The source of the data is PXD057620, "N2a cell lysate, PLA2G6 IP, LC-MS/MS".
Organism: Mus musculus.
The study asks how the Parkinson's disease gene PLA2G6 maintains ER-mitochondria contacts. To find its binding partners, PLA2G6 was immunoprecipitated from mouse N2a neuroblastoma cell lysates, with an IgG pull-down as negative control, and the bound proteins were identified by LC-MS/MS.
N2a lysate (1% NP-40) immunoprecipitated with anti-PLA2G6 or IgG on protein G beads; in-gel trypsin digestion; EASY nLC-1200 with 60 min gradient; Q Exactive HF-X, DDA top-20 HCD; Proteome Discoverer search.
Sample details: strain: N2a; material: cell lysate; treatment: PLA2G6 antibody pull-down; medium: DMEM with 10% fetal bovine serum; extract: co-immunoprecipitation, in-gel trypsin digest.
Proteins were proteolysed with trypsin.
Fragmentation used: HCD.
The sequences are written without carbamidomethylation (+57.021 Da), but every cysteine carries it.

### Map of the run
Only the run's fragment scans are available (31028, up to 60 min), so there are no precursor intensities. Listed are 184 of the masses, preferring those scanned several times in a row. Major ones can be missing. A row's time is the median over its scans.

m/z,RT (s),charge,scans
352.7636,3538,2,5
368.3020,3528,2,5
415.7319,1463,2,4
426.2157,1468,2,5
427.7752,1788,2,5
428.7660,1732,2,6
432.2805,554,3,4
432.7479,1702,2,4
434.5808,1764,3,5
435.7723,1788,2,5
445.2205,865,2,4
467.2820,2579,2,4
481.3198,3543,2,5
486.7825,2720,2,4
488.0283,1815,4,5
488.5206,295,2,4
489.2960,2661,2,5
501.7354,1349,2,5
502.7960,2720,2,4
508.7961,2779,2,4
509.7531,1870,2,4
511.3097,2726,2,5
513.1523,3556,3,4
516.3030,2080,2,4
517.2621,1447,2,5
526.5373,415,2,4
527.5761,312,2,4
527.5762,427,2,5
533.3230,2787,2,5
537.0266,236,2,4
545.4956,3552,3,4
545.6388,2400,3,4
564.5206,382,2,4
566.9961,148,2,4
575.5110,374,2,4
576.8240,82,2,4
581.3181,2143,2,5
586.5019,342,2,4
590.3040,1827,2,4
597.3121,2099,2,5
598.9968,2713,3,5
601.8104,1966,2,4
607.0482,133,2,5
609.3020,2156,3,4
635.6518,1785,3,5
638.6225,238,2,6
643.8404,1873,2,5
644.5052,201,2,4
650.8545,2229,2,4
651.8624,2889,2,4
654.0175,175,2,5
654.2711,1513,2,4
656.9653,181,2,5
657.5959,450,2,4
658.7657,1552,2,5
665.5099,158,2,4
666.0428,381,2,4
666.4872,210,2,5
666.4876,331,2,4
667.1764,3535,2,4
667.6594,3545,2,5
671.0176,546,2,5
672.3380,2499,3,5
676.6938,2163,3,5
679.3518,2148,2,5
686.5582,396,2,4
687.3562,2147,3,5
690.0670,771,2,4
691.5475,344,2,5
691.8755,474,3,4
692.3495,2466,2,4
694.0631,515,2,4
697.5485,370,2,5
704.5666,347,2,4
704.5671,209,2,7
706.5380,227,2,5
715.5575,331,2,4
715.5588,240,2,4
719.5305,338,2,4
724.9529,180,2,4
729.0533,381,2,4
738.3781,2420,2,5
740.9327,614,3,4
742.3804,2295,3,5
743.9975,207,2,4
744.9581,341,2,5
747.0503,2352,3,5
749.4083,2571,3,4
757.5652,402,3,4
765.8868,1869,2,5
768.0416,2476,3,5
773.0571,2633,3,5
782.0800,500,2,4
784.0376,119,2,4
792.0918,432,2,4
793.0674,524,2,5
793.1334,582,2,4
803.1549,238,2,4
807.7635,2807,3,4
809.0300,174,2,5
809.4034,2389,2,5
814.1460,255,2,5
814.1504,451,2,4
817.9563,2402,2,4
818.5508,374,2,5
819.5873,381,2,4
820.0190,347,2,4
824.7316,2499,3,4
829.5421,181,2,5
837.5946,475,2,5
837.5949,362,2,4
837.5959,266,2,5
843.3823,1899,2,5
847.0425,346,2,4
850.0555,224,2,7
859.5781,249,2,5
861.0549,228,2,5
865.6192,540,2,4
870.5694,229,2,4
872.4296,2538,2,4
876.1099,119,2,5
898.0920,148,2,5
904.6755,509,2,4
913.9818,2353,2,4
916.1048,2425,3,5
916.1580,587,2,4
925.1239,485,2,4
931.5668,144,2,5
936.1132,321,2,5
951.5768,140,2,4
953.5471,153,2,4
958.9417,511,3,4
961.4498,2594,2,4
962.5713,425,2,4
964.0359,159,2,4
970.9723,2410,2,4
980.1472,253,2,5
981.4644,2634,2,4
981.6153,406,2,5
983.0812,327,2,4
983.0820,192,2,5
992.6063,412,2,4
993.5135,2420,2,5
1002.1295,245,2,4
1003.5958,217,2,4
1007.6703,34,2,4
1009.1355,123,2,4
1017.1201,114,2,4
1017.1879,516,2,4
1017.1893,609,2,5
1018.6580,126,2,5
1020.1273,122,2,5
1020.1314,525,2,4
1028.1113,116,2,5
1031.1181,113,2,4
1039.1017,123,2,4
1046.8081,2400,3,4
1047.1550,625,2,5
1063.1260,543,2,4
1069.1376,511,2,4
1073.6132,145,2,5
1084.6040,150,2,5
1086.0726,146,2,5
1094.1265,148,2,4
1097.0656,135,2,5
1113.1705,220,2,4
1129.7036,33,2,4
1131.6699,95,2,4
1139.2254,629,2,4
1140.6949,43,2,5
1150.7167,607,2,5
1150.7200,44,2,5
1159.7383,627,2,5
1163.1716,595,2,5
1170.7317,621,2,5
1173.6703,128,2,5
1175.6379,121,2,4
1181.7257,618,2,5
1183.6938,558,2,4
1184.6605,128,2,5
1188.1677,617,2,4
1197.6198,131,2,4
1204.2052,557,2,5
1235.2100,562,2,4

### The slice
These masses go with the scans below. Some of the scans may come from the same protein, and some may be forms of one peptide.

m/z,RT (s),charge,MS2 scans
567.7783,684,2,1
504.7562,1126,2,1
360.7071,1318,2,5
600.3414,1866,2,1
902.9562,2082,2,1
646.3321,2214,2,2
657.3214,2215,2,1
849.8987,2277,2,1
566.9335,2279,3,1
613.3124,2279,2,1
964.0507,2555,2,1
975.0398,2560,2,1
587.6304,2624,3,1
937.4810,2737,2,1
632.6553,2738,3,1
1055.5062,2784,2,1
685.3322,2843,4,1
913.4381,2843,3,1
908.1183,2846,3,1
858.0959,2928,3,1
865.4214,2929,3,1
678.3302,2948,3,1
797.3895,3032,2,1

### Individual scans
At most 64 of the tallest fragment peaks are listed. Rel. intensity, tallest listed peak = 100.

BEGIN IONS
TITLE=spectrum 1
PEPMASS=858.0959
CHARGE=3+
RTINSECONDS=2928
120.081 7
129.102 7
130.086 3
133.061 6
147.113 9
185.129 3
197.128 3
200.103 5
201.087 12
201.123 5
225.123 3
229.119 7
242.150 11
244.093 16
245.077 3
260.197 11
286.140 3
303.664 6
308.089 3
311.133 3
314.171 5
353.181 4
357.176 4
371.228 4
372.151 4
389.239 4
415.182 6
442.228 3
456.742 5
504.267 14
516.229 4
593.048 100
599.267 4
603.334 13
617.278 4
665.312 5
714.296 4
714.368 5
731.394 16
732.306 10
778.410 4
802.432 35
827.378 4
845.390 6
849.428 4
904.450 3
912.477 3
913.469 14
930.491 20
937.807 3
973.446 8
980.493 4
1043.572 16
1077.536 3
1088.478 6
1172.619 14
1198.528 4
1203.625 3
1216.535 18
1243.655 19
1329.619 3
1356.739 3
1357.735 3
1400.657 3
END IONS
Call: LDGETTDLQDQIAELQAQVDELK (0.99)
Fragment assignments: 129.102 is y1-H2O, 130.086 is y1-NH3, 147.113 is y1, 185.129 is int(IA), 200.103 is int(QA), 201.087 is int(AE), 201.123 is a2, 229.119 is b2, 242.150 is int(LQ), 244.093 is int(QD), 245.077 is int(DE), 260.197 is y2, 286.140 is b3, 314.171 is int(IAE), 357.176 is int(DLQ), 371.228 is y3-H2O, 372.151 is int(QDQ), 389.239 is y3, 415.182 is b4, 442.228 is int(QIAE), 456.742 is y8-H2O^2, 504.267 is y4, 516.229 is b5, 599.267 is b6-H2O, 603.334 is y5, 617.278 is b6, 714.296 is b7-H2O, 714.368 is y6-NH3, 731.394 is y6, 732.306 is b7, 802.432 is y7, 827.378 is b8-H2O, 845.390 is b8, 912.477 is y8-H2O, 913.469 is y8-NH3, 930.491 is y8, 973.446 is b9, 1043.572 is y9, 1088.478 is b10, 1172.619 is y10, 1198.528 is b11-H2O, 1216.535 is b11, 1243.655 is y11, 1329.619 is b12, 1356.739 is y12, 1357.735 is y12 13C, 1400.657 is b13

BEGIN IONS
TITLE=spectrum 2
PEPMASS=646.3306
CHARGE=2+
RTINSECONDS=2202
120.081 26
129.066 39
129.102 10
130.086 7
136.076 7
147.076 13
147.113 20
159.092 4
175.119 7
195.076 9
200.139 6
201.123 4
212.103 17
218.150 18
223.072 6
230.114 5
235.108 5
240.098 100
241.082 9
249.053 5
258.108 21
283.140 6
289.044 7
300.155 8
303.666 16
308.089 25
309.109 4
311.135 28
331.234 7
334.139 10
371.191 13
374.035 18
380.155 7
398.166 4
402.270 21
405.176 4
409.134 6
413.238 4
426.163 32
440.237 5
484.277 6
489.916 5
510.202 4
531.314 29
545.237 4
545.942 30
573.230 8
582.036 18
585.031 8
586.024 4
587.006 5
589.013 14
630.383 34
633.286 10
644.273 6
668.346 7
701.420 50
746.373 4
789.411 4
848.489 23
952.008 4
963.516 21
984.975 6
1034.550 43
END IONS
Call: EQADFAVEALAK (0.99)
Fragment assignments: 120.081 is F immonium, 129.102 is y1-H2O, 130.086 is y1-NH3, 147.113 is y1, 200.139 is y2-H2O, 201.123 is y2-NH3, 218.150 is y2, 230.114 is a2, 240.098 is b2-H2O, 241.082 is b2-NH3, 258.108 is b2, 300.155 is int(AVE), 311.135 is b3-H2O, 331.234 is y3, 334.139 is int(ADF), 371.191 is int(AVEA), 402.270 is y4, 405.176 is int(ADFA), 413.238 is int(VEAL), 426.163 is b4-H2O, 531.314 is y5, 573.230 is b5-H2O, 630.383 is y6, 644.273 is b6-H2O, 701.420 is y7, 848.489 is y8, 963.516 is y9, 1034.550 is y10

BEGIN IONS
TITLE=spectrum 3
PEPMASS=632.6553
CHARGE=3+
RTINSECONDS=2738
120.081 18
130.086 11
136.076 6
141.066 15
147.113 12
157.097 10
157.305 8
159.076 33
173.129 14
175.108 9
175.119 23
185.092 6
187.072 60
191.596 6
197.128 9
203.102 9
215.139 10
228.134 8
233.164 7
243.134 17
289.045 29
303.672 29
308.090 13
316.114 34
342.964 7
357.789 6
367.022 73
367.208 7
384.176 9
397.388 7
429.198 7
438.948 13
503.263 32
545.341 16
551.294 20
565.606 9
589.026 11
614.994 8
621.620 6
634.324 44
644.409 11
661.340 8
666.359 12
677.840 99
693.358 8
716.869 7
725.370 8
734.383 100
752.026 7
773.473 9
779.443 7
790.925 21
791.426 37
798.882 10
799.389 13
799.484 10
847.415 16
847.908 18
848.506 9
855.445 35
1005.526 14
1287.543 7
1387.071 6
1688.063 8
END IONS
Call: GEELLSPLNLEQAAYAR + a sodium ion in place of a proton (+21.982 Da) (site open) (0.40)
Fragment assignments: 136.076 is Y immonium, 157.097 is int(SP-CO), 159.076 is a2, 175.119 is y1, 185.092 is int(SP), 187.072 is b2, 215.139 is int(EL-CO), 228.134 is int(LN), 243.134 is int(EL), 316.114 is b3, 429.198 is b4, 551.294 is y5, 634.324 is y11^2, 677.840 is y12^2, 725.370 is y13-H2O^2, 734.383 is y13^2, 790.925 is y14^2, 791.426 is y14^2 13C, 855.445 is y15^2

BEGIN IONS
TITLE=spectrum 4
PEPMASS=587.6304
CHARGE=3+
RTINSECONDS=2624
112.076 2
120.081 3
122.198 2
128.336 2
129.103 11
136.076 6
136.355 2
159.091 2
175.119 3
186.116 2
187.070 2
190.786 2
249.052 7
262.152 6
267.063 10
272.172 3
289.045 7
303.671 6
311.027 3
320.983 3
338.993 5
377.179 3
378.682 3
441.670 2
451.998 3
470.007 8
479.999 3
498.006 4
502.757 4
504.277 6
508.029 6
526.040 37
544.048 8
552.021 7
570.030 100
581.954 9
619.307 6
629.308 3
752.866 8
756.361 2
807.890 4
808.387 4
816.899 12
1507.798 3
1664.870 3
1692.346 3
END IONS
Call: KQELEEILHDLESR, carrying a sodium ion in place of a proton (+21.982 Da) at an undetermined site (0.90)
Fragment assignments: 175.119 is y1, 262.152 is y2, 378.682 is y6^2, 504.277 is y4, 581.954 is precursor-NH3^3, 619.307 is y5, 629.308 is b10^2, 752.866 is y12^2, 756.361 is y6, 807.890 is y13-H2O^2, 808.387 is y13-NH3^2, 816.899 is y13^2

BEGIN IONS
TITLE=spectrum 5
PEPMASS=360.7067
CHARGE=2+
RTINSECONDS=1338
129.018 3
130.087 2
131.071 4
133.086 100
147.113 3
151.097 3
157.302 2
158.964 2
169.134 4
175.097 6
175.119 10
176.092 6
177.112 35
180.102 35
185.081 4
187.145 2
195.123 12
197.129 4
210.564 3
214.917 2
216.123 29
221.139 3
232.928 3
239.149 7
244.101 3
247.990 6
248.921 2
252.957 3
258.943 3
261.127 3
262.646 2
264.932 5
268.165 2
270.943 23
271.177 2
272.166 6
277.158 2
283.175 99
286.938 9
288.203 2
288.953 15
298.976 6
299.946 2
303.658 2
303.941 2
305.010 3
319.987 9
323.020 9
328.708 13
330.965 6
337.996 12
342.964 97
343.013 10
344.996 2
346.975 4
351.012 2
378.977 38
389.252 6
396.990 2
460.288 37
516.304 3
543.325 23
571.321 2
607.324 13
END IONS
Call: LM(ox)GAGKK (0.30)
Fragment assignments: 130.087 is y1-NH3, 147.113 is y1, 197.129 is b2-CH4SO, 261.127 is b2, 328.708 is precursor-CH4SO^2, 460.288 is y5, 543.325 is y6-CH4SO, 607.324 is y6

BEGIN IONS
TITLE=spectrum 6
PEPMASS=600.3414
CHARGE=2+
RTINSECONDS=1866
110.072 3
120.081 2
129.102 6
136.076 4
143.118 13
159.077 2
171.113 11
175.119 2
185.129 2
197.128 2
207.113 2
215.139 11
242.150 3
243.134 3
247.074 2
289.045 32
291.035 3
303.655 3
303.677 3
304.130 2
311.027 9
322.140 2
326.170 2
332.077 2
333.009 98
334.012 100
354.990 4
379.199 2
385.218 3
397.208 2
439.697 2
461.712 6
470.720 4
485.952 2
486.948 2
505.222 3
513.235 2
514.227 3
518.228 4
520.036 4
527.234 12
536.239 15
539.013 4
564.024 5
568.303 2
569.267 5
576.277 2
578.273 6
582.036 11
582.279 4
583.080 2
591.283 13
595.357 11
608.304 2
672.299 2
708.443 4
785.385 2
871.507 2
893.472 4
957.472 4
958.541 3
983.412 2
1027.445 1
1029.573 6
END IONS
Call: no reliable match

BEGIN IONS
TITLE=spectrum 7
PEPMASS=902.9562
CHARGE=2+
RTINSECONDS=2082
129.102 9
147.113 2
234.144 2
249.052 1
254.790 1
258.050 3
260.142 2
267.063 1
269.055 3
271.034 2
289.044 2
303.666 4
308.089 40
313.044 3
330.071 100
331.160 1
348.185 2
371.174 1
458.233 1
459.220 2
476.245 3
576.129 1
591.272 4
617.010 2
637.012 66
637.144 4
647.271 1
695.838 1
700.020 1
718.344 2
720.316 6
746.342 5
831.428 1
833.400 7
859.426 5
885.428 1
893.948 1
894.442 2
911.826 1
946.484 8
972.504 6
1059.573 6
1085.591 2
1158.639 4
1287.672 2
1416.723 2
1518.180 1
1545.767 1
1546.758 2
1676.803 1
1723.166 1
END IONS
Call: KMEEEVLLLEDQNSK (0.99)
Fragment assignments: 129.102 is y1-H2O, 147.113 is y1, 234.144 is y2, 260.142 is b2, 331.160 is y3-NH3, 348.185 is y3, 371.174 is b3-H2O, 458.233 is y4-H2O, 459.220 is y4-NH3, 476.245 is y4, 591.272 is y5, 647.271 is b5, 718.344 is a6, 720.316 is y6, 746.342 is b6, 831.428 is a7, 833.400 is y7, 859.426 is b7, 893.948 is precursor-H2O^2, 894.442 is precursor-NH3^2, 946.484 is y8, 972.504 is b8, 1059.573 is y9, 1085.591 is b9, 1158.639 is y10, 1287.672 is y11, 1416.723 is y12, 1545.767 is y13, 1546.758 is y13 13C, 1676.803 is y14

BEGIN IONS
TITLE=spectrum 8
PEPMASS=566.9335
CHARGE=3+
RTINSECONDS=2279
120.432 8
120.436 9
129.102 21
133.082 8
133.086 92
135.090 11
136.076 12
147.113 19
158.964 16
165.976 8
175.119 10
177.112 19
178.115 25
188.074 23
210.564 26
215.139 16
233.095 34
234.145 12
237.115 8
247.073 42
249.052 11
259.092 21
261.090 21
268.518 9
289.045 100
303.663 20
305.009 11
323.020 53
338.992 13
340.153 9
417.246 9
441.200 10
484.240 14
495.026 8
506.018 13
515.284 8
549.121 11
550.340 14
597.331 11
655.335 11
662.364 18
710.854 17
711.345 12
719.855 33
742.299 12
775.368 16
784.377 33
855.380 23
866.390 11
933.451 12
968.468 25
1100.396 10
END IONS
Call: MEEEVLLLEDQNSK plus a sodium ion in place of a proton (+21.982 Da), site not determined (0.90)
Fragment assignments: 129.102 is y1-H2O, 147.113 is y1, 233.095 is a2, 234.145 is y2, 261.090 is b2, 655.335 is y11^2, 710.854 is y12-H2O^2, 711.345 is y12-NH3^2, 719.855 is y12^2, 742.299 is y6, 775.368 is y13-H2O^2, 784.377 is y13^2, 855.380 is y7, 968.468 is y8

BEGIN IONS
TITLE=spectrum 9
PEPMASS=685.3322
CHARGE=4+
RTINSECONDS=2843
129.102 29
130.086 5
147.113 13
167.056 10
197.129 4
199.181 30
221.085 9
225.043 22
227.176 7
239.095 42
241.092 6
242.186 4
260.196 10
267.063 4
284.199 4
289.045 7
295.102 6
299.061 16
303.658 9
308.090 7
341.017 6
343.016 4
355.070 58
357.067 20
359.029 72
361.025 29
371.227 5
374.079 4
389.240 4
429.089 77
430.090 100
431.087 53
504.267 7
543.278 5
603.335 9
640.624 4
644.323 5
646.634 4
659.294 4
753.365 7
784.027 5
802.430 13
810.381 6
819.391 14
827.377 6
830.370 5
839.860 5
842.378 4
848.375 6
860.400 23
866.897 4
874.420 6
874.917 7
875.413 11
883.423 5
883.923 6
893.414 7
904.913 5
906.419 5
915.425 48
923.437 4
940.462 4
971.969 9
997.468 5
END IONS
Relative to scan 1, the neutral mass is about 166.03 Da heavier. Recurring here: scan 1's y1, y2, y3, y4, y5 and y7.
Call: KLDGETTDLQDQIAELQAQVDELK, carrying a calcium ion in place of two protons (+37.947 Da) at an undetermined site (0.90)
Fragment assignments: 129.102 is y1-H2O, 130.086 is y1-NH3, 147.113 is y1, 242.186 is b2, 260.196 is y2, 371.227 is y3-H2O, 389.240 is y3, 504.267 is y4, 543.278 is b5, 603.335 is y5, 644.323 is b6, 802.430 is y7, 810.381 is y14-H2O^2, 819.391 is y14^2, 839.860 is b15-NH3^2, 848.375 is b15^2, 860.400 is b8, 874.420 is y15-H2O^2, 874.917 is y15-H2O^2 13C, 875.413 is y15-H2O^2 13C2, 883.423 is y15^2, 883.923 is y15^2 13C, 904.913 is b16^2, 997.468 is y17^2

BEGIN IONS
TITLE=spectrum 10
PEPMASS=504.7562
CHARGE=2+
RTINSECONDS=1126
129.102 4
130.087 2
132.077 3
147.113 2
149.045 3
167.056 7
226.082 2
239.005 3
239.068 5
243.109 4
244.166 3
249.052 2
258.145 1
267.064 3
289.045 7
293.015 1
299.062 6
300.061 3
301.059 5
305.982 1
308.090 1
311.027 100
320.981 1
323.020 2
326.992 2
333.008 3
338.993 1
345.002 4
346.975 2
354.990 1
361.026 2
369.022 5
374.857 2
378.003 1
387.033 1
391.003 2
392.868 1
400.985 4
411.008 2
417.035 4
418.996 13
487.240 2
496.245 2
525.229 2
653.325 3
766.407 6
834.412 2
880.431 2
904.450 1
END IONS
Call: NQILQNEK with a sodium ion in place of a proton (+21.982 Da); the site is not settled (0.40)
Fragment assignments: 129.102 is y1-H2O, 130.087 is y1-NH3, 147.113 is y1, 226.082 is b2-NH3, 243.109 is b2, 496.245 is precursor-NH3^2, 653.325 is y5, 766.407 is y6

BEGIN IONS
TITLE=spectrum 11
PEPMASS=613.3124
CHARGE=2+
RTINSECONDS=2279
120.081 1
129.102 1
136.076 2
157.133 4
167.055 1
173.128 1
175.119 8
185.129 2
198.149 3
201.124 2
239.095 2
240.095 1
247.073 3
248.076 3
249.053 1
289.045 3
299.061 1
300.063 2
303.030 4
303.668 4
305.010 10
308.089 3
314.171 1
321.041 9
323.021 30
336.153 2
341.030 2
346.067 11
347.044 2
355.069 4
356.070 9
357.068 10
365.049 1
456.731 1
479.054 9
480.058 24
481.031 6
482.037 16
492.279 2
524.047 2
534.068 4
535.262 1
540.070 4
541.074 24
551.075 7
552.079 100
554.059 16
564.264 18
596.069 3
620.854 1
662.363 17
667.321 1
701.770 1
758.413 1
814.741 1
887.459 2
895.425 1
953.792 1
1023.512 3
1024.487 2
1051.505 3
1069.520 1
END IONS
Call: not identified

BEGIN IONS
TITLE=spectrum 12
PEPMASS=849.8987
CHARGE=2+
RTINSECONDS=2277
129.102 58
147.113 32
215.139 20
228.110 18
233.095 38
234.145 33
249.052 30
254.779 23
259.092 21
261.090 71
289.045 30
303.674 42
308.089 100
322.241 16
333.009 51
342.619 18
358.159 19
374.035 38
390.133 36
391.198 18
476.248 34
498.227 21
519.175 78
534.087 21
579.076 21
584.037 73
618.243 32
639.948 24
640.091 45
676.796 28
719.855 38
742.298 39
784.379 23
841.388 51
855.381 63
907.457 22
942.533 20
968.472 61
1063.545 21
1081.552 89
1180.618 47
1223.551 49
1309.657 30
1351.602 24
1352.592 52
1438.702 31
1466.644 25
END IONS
Same neutral mass as scan 8, at another charge and at about the same time. The peaks in common include scan 8's b2, y1, y2, y6, y7, y8, y12^2 and y13^2.
Call: MEEEVLLLEDQNSK, carrying a sodium ion in place of a proton (+21.982 Da) at an undetermined site (0.90)
Fragment assignments: 129.102 is y1-H2O, 147.113 is y1, 233.095 is a2, 234.145 is y2, 259.092 is int(EE), 261.090 is b2, 358.159 is int(EEV), 390.133 is b3, 476.248 is y4, 519.175 is b4, 618.243 is b5, 719.855 is y12^2, 742.298 is y6, 784.379 is y13^2, 841.388 is precursor-NH3^2, 855.381 is y7, 968.472 is y8, 1063.545 is y9-H2O, 1081.552 is y9, 1180.618 is y10, 1223.551 is b10, 1309.657 is y11, 1351.602 is b11, 1438.702 is y12

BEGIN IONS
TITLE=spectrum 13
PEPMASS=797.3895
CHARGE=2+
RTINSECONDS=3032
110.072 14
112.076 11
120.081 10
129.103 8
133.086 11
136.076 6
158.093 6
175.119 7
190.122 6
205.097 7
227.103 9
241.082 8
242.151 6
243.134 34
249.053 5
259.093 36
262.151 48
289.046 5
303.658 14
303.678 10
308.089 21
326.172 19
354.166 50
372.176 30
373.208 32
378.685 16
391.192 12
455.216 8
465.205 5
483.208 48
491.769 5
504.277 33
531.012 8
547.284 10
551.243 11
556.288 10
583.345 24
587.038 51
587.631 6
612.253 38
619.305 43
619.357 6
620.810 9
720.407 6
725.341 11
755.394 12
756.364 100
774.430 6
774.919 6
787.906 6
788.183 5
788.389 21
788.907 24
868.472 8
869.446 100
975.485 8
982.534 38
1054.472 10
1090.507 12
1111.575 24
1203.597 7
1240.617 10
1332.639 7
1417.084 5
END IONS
Compared with scan 4, this peptide measures about 167.10 Da lighter. Recurring here: scan 4's y1, y2, y4, y5, y6 and y6^2.
Call: (pyro)-QELEEILHDLESR (0.99)
Fragment assignments: 110.072 is H immonium, 158.093 is y1-NH3, 175.119 is y1, 241.082 is b2, 243.134 is int(EL), 259.093 is int(EE), 262.151 is y2, 326.172 is a3, 354.166 is b3, 372.176 is int(ELE), 378.685 is y6^2, 391.192 is y3, 455.216 is a4, 483.208 is b4, 491.769 is y8^2, 504.277 is y4, 547.284 is y9-H2O^2, 556.288 is y9^2, 612.253 is b5, 619.305 is y5, 620.810 is y10^2, 725.341 is b6, 756.364 is y6, 788.389 is precursor-H2O^2, 869.446 is y7, 975.485 is b8, 982.534 is y8, 1090.507 is b9, 1111.575 is y9, 1203.597 is b10, 1240.617 is y10, 1332.639 is b11

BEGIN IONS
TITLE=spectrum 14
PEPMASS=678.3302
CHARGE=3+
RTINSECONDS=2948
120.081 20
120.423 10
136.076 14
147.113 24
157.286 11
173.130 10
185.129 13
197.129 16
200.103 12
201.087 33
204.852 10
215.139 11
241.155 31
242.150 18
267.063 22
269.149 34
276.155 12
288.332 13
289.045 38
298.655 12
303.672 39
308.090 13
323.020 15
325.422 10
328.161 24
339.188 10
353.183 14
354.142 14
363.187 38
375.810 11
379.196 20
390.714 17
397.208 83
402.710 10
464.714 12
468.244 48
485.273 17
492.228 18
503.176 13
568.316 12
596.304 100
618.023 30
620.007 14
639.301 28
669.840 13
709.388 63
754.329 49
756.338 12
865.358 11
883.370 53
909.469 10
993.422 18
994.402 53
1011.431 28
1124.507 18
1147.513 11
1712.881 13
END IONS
Call: (+26)-ELQAQIAELQEDFESEK (0.90)
Fragment assignments: 120.081 is F immonium, 147.113 is y1, 185.129 is int(IA), 200.103 is int(QA), 201.087 is int(AE), 241.155 is a2, 242.150 is int(LQ), 269.149 is b2, 276.155 is y2, 328.161 is int(QAQ), 363.187 is y3, 379.196 is b3-H2O, 397.208 is b3, 468.244 is b4, 492.228 is y4, 596.304 is b5, 639.301 is y5, 709.388 is b6, 754.329 is y6, 865.358 is y7-H2O, 883.370 is y7, 909.469 is b8, 993.422 is y8-H2O, 994.402 is y8-NH3, 1011.431 is y8, 1124.507 is y9

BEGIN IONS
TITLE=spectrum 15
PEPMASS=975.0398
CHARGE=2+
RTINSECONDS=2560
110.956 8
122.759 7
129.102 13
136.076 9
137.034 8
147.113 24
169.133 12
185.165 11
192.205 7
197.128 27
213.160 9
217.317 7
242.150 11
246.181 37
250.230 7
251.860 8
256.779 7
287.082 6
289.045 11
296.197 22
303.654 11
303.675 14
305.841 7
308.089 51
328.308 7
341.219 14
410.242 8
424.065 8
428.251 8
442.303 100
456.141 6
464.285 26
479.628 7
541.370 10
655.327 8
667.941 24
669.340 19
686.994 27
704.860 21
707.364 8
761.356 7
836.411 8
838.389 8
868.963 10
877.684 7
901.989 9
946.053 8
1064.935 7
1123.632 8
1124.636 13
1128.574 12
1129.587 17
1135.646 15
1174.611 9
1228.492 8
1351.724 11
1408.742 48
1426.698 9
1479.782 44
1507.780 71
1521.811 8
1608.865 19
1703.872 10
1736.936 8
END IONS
Call: VLQSLGSEPIQYAVPVVK plus a sodium ion in place of a proton (+21.982 Da), site not determined (0.90)
Fragment assignments: 129.102 is y1-H2O, 136.076 is Y immonium, 147.113 is y1, 169.133 is int(VP-CO), 185.165 is a2, 197.128 is int(VP), 213.160 is b2, 242.150 is int(LQ), 246.181 is y2, 296.197 is int(VPV), 341.219 is b3, 410.242 is b4-H2O, 428.251 is b4, 442.303 is y4, 541.370 is y5, 836.411 is b8, 868.963 is y16^2, 1174.611 is b11, 1351.724 is y12, 1408.742 is y13, 1479.782 is a14, 1507.780 is b14, 1521.811 is y14, 1608.865 is y15, 1736.936 is y16

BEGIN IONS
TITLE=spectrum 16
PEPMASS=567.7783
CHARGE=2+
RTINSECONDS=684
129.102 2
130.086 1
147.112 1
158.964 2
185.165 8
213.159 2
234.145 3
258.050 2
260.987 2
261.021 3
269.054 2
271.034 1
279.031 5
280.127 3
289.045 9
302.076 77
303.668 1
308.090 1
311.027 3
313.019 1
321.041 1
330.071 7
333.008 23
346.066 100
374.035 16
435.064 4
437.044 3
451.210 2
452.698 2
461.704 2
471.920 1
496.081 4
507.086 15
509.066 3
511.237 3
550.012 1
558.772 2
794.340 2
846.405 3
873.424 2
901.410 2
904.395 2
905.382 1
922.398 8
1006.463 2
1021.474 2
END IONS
Call: LVQEQGSHSK with a sodium ion in place of a proton (+21.982 Da) (unlocalised) (0.40)
Fragment assignments: 129.102 is y1-H2O, 130.086 is y1-NH3, 147.112 is y1, 185.165 is a2, 213.159 is b2, 234.145 is y2, 451.210 is b8^2, 452.698 is y8-H2O^2, 461.704 is y8^2, 511.237 is y9^2, 558.772 is precursor-H2O^2, 794.340 is y7, 873.424 is a8, 901.410 is b8, 904.395 is y8-H2O, 922.398 is y8, 1021.474 is y9

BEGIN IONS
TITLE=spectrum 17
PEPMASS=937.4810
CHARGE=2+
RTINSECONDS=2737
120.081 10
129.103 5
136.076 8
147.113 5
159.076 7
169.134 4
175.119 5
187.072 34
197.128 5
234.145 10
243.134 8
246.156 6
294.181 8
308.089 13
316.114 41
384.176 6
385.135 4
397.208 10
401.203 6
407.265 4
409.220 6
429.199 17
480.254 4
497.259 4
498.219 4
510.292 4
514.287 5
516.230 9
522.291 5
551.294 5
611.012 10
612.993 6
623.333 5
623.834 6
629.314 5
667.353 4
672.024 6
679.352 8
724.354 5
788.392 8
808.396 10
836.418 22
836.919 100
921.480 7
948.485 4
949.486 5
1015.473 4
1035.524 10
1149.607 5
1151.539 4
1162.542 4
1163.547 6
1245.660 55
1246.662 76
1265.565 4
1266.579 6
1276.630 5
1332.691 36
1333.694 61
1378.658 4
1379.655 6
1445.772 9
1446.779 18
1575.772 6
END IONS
Call: GEELLSPLNLEQAAYAR (0.99)
Fragment assignments: 136.076 is Y immonium, 159.076 is a2, 175.119 is y1, 187.072 is b2, 246.156 is y2, 316.114 is b3, 401.203 is a4, 409.220 is y3, 429.199 is b4, 480.254 is y4, 551.294 is y5, 623.333 is y11^2, 623.834 is y11^2 13C, 629.314 is b6, 679.352 is y6, 808.396 is y7, 921.480 is y8, 1035.524 is y9, 1245.660 is y11, 1246.662 is y11 13C, 1332.691 is y12, 1445.772 is y13

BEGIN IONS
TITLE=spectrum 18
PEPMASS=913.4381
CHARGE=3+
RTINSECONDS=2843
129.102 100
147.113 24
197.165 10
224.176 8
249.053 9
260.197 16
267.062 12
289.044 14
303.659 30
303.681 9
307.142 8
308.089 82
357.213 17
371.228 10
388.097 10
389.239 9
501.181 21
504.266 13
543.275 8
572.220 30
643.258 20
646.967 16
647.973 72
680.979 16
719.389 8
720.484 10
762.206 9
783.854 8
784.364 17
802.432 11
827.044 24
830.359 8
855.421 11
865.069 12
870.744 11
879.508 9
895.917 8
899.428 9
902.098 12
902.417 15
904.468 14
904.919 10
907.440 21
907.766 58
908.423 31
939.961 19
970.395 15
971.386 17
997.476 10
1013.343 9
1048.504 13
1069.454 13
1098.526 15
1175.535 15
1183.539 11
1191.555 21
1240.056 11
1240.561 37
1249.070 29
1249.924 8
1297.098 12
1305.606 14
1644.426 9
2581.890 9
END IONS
The same neutral mass as scan 9, in a different charge state and at about the same time. Recurring here: that scan's b5, b16^2, y1, y2, y3, y4, y7 and y17^2.
Call: KLDGETTDLQDQIAELQAQVDELK + a calcium ion in place of two protons (+37.947 Da) (site open) (0.90)
Fragment assignments: 129.102 is y1-H2O, 147.113 is y1, 224.176 is b2-H2O, 260.197 is y2, 357.213 is b3, 371.228 is y3-H2O, 389.239 is y3, 504.266 is y4, 543.275 is b5, 783.854 is b14^2, 802.432 is y7, 870.744 is y23^3, 895.917 is b16-H2O^2, 904.919 is b16^2, 907.440 is precursor-H2O^3, 907.766 is precursor-NH3^3, 939.961 is y16^2, 997.476 is y17^2, 1098.526 is y19^2, 1175.535 is b21^2, 1191.555 is y21^2, 1240.056 is b22^2, 1240.561 is y22-NH3^2, 1249.070 is y22^2, 1297.098 is y23-NH3^2, 1305.606 is y23^2

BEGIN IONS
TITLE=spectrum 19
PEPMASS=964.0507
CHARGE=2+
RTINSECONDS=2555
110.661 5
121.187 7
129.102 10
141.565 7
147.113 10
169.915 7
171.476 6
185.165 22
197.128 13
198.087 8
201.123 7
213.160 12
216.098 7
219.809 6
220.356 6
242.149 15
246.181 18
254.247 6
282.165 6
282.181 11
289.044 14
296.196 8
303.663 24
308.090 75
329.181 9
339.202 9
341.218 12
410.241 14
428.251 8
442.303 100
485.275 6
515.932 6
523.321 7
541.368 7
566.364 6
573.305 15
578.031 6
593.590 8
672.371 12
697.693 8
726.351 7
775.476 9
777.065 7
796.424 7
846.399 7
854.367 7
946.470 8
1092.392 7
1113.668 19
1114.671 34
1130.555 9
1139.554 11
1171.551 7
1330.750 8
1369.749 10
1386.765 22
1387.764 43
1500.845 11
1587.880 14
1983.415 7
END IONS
Relative to scan 15, the neutral mass is about 21.98 Da lighter. Recurring here: that scan's b2, b3, b4, y1, y2, y4 and y5. Shifted by that mass: scan 15's y13 to 1386.765.
Call: VLQSLGSEPIQYAVPVVK (0.99)
Fragment assignments: 129.102 is y1-H2O, 147.113 is y1, 185.165 is a2, 213.160 is b2, 246.181 is y2, 296.196 is int(VPV), 329.181 is int(LQS), 339.202 is int(PIQ), 341.218 is b3, 410.241 is b4-H2O, 428.251 is b4, 442.303 is y4, 523.321 is b5-H2O, 541.368 is y5, 573.305 is int(PIQYA), 672.371 is int(PIQYAV), 775.476 is y7, 796.424 is b8-H2O, 1113.668 is y10, 1369.749 is y13-NH3, 1386.765 is y13

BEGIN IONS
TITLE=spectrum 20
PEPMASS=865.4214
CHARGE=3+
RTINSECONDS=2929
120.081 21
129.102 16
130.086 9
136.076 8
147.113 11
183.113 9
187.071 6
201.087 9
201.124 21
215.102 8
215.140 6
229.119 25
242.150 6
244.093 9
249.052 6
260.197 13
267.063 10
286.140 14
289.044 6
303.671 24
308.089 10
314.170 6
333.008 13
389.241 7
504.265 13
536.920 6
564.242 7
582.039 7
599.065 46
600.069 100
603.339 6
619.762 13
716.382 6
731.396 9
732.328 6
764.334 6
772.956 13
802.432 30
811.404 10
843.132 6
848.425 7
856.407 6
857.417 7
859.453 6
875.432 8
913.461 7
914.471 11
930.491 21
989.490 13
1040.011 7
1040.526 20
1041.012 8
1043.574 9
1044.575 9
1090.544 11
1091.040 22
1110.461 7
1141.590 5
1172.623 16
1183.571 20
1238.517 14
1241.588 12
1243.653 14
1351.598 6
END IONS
Relative to scan 1, the neutral mass is about 21.98 Da heavier. The peaks in common include scan 1's y4, y5, y6, y7, y8, y9, y10 and y11. Shifted by that mass: scan 1's b10 to 1110.461, b11 to 1238.517, b12 to 1351.598.
Call: LDGETTDLQDQIAELQAQVDELK, carrying a sodium ion in place of a proton (+21.982 Da) at an undetermined site (0.90)
Fragment assignments: 129.102 is y1-H2O, 130.086 is y1-NH3, 147.113 is y1, 201.124 is a2, 229.119 is b2, 260.197 is y2, 286.140 is b3, 314.170 is int(IAE), 389.241 is y3, 504.265 is y4, 603.339 is y5, 731.396 is y6, 802.432 is y7, 811.404 is y14^2, 875.432 is y15^2, 913.461 is y8-NH3, 930.491 is y8, 989.490 is y17^2, 1040.011 is y18^2, 1043.574 is y9, 1044.575 is y9 13C, 1090.544 is y19^2, 1091.040 is y19^2 13C, 1110.461 is b10, 1172.623 is y10, 1183.571 is y21^2, 1238.517 is b11, 1243.653 is y11, 1351.598 is b12

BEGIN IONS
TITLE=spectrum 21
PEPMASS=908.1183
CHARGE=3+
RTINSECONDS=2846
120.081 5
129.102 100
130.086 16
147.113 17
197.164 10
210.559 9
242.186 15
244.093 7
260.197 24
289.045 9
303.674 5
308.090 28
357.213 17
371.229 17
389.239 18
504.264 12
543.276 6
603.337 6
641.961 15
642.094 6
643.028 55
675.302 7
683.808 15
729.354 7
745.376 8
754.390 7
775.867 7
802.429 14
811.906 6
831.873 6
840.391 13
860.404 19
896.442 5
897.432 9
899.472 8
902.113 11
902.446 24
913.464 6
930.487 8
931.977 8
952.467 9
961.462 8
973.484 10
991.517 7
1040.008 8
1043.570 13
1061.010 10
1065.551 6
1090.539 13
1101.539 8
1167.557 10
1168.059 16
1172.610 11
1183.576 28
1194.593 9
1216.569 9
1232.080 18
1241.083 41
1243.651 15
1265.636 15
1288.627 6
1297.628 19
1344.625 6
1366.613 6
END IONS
Relative to scan 20, this peptide measures about 128.09 Da heavier. The peaks in common include that scan's y4, y5, y7, y8, y9, y18^2, y19^2 and y21^2. Moved by the same mass: scan 20's b2 to 357.213 (b3 here).
Call: KLDGETTDLQDQIAELQAQVDELK, carrying a sodium ion in place of a proton (+21.982 Da) at an undetermined site (0.90)
Fragment assignments: 129.102 is y1-H2O, 130.086 is y1-NH3, 147.113 is y1, 242.186 is b2, 244.093 is int(QD), 260.197 is y2, 357.213 is b3, 371.229 is y3-H2O, 389.239 is y3, 504.264 is y4, 543.276 is b5, 603.337 is y5, 729.354 is b13^2, 745.376 is b7, 802.429 is y7, 831.873 is b15-NH3^2, 840.391 is b15^2, 860.404 is b8, 902.113 is precursor-H2O^3, 902.446 is precursor-NH3^3, 913.464 is y8-NH3, 930.487 is y8, 931.977 is y16^2, 973.484 is b9, 1040.008 is y18^2, 1043.570 is y9, 1090.539 is y19^2, 1101.539 is b10, 1167.557 is b21^2, 1168.059 is b21^2 13C, 1183.576 is y21^2, 1194.593 is y10, 1216.569 is b11, 1232.080 is b22^2, 1241.083 is y22^2, 1265.636 is y11, 1288.627 is b23^2, 1297.628 is y23^2, 1344.625 is b12

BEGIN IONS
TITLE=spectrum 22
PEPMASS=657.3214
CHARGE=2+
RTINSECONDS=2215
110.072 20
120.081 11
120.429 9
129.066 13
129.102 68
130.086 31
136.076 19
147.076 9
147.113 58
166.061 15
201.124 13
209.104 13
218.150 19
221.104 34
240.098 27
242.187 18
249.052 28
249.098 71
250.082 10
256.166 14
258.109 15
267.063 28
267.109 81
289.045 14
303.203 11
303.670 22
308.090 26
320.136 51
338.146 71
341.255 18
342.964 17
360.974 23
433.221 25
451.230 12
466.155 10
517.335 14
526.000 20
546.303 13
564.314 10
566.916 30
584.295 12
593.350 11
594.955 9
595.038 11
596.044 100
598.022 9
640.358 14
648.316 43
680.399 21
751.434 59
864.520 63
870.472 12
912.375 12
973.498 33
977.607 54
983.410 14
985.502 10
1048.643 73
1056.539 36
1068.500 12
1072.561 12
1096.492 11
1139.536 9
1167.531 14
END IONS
Relative to scan 2, the neutral mass is about 21.98 Da heavier. Recurring here: that scan's b2, y1 and y2. Shifted by that mass: that scan's y9 to 985.502, y10 to 1056.539.
Call: EQADFAVEALAK with a sodium ion in place of a proton (+21.982 Da); the site is not settled (0.90)
Fragment assignments: 120.081 is F immonium, 129.102 is y1-H2O, 130.086 is y1-NH3, 147.113 is y1, 201.124 is y2-NH3, 218.150 is y2, 240.098 is b2-H2O, 256.166 is int(ALA), 258.109 is b2, 466.155 is b4, 648.316 is precursor-H2O^2, 912.375 is b8, 983.410 is b9, 985.502 is y9, 1056.539 is y10, 1068.500 is a10, 1096.492 is b10, 1139.536 is a11, 1167.531 is b11

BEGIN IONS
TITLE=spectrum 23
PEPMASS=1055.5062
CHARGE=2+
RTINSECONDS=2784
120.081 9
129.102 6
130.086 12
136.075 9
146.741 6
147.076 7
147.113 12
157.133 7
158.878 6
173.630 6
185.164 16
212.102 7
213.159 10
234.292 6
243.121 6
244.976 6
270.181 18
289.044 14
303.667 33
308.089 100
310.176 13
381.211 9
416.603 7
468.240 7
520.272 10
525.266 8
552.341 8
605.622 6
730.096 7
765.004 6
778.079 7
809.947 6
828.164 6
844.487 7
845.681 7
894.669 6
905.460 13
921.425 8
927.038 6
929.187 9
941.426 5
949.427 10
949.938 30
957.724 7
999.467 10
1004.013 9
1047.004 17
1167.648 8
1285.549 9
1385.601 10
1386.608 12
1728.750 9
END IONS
Call: IVGLDQVTGMTETAFGSAYK and a sodium ion in place of a proton (+21.982 Da), position not fixed by the fragments (0.40)
Fragment assignments: 120.081 is F immonium, 129.102 is y1-H2O, 130.086 is y1-NH3, 136.075 is Y immonium, 147.113 is y1, 185.164 is a2, 213.159 is b2, 270.181 is b3, 310.176 is y2, 381.211 is y3, 468.240 is y4, 520.272 is b5, 525.266 is y5, 905.460 is b9, 949.427 is y18^2, 1047.004 is precursor-NH3^2

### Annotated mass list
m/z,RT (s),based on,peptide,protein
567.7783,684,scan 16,LVQEQGSHSK + a sodium ion in place of a proton (+21.982 Da) (site open) (only a guess),"Myh10, if the peptide is right"
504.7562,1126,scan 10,NQILQNEK + a sodium ion in place of a proton (+21.982 Da) (site open) (only a guess),"Myh10, if the peptide is right"
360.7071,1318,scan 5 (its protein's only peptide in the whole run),LM(ox)GAGKK (only a guess),"Smap, if the peptide is right (rests on one peptide)"
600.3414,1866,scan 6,unknown,-
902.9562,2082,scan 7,KMEEEVLLLEDQNSK,Myh10
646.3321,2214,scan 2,EQADFAVEALAK,Myh10
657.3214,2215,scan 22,"EQADFAVEALAK, carrying a sodium ion in place of a proton (+21.982 Da) at an undetermined site",Myh10
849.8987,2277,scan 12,MEEEVLLLEDQNSK + a sodium ion in place of a proton (+21.982 Da) (site open),Myh10
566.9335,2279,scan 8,"MEEEVLLLEDQNSK and a sodium ion in place of a proton (+21.982 Da), position not fixed by the fragments",Myh10
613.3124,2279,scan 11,unknown,-
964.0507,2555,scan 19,VLQSLGSEPIQYAVPVVK,Myo1c
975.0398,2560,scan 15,"VLQSLGSEPIQYAVPVVK and a sodium ion in place of a proton (+21.982 Da), position not fixed by the fragments",Myo1c
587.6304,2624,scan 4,"KQELEEILHDLESR, carrying a sodium ion in place of a proton (+21.982 Da) at an undetermined site",Myh10
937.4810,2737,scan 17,GEELLSPLNLEQAAYAR,Myo1c
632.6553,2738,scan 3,"GEELLSPLNLEQAAYAR plus a sodium ion in place of a proton (+21.982 Da), site not determined (only a guess)","Myo1c, if the peptide is right"
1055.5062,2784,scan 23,IVGLDQVTGMTETAFGSAYK with a sodium ion in place of a proton (+21.982 Da); the site is not settled (only a guess),"Myh10, if the peptide is right"
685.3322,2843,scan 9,"KLDGETTDLQDQIAELQAQVDELK plus a calcium ion in place of two protons (+37.947 Da), site not determined",Myh10
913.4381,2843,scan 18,"KLDGETTDLQDQIAELQAQVDELK plus a calcium ion in place of two protons (+37.947 Da), site not determined",Myh10
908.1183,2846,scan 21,KLDGETTDLQDQIAELQAQVDELK with a sodium ion in place of a proton (+21.982 Da) (unlocalised),Myh10
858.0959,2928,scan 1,LDGETTDLQDQIAELQAQVDELK,Myh10
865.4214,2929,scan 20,"LDGETTDLQDQIAELQAQVDELK plus a sodium ion in place of a proton (+21.982 Da), site not determined",Myh10
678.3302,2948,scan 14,(+26)-ELQAQIAELQEDFESEK,Myh10
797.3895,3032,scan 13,(pyro)-QELEEILHDLESR,Myh10

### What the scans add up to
- Scans 1, 2, 4, 7, 8, 9, 12, 13, 14, 18, 20, 21 and 22: 8 peptides of Myosin-10 (Myh10, Q61879). These scans cover residues 415-426, 917-930, 982-996, 1059-1082 and 1115-1131 of its 1976 residues. Scans 10, 16 and 23 may belong here too.
- Scans 15, 17 and 19: 2 peptides of Unconventional myosin-Ic (Myo1c, Q9WTI7). These scans cover residues 362-378 and 910-927 of its 1063 residues. Scan 3 may belong here too.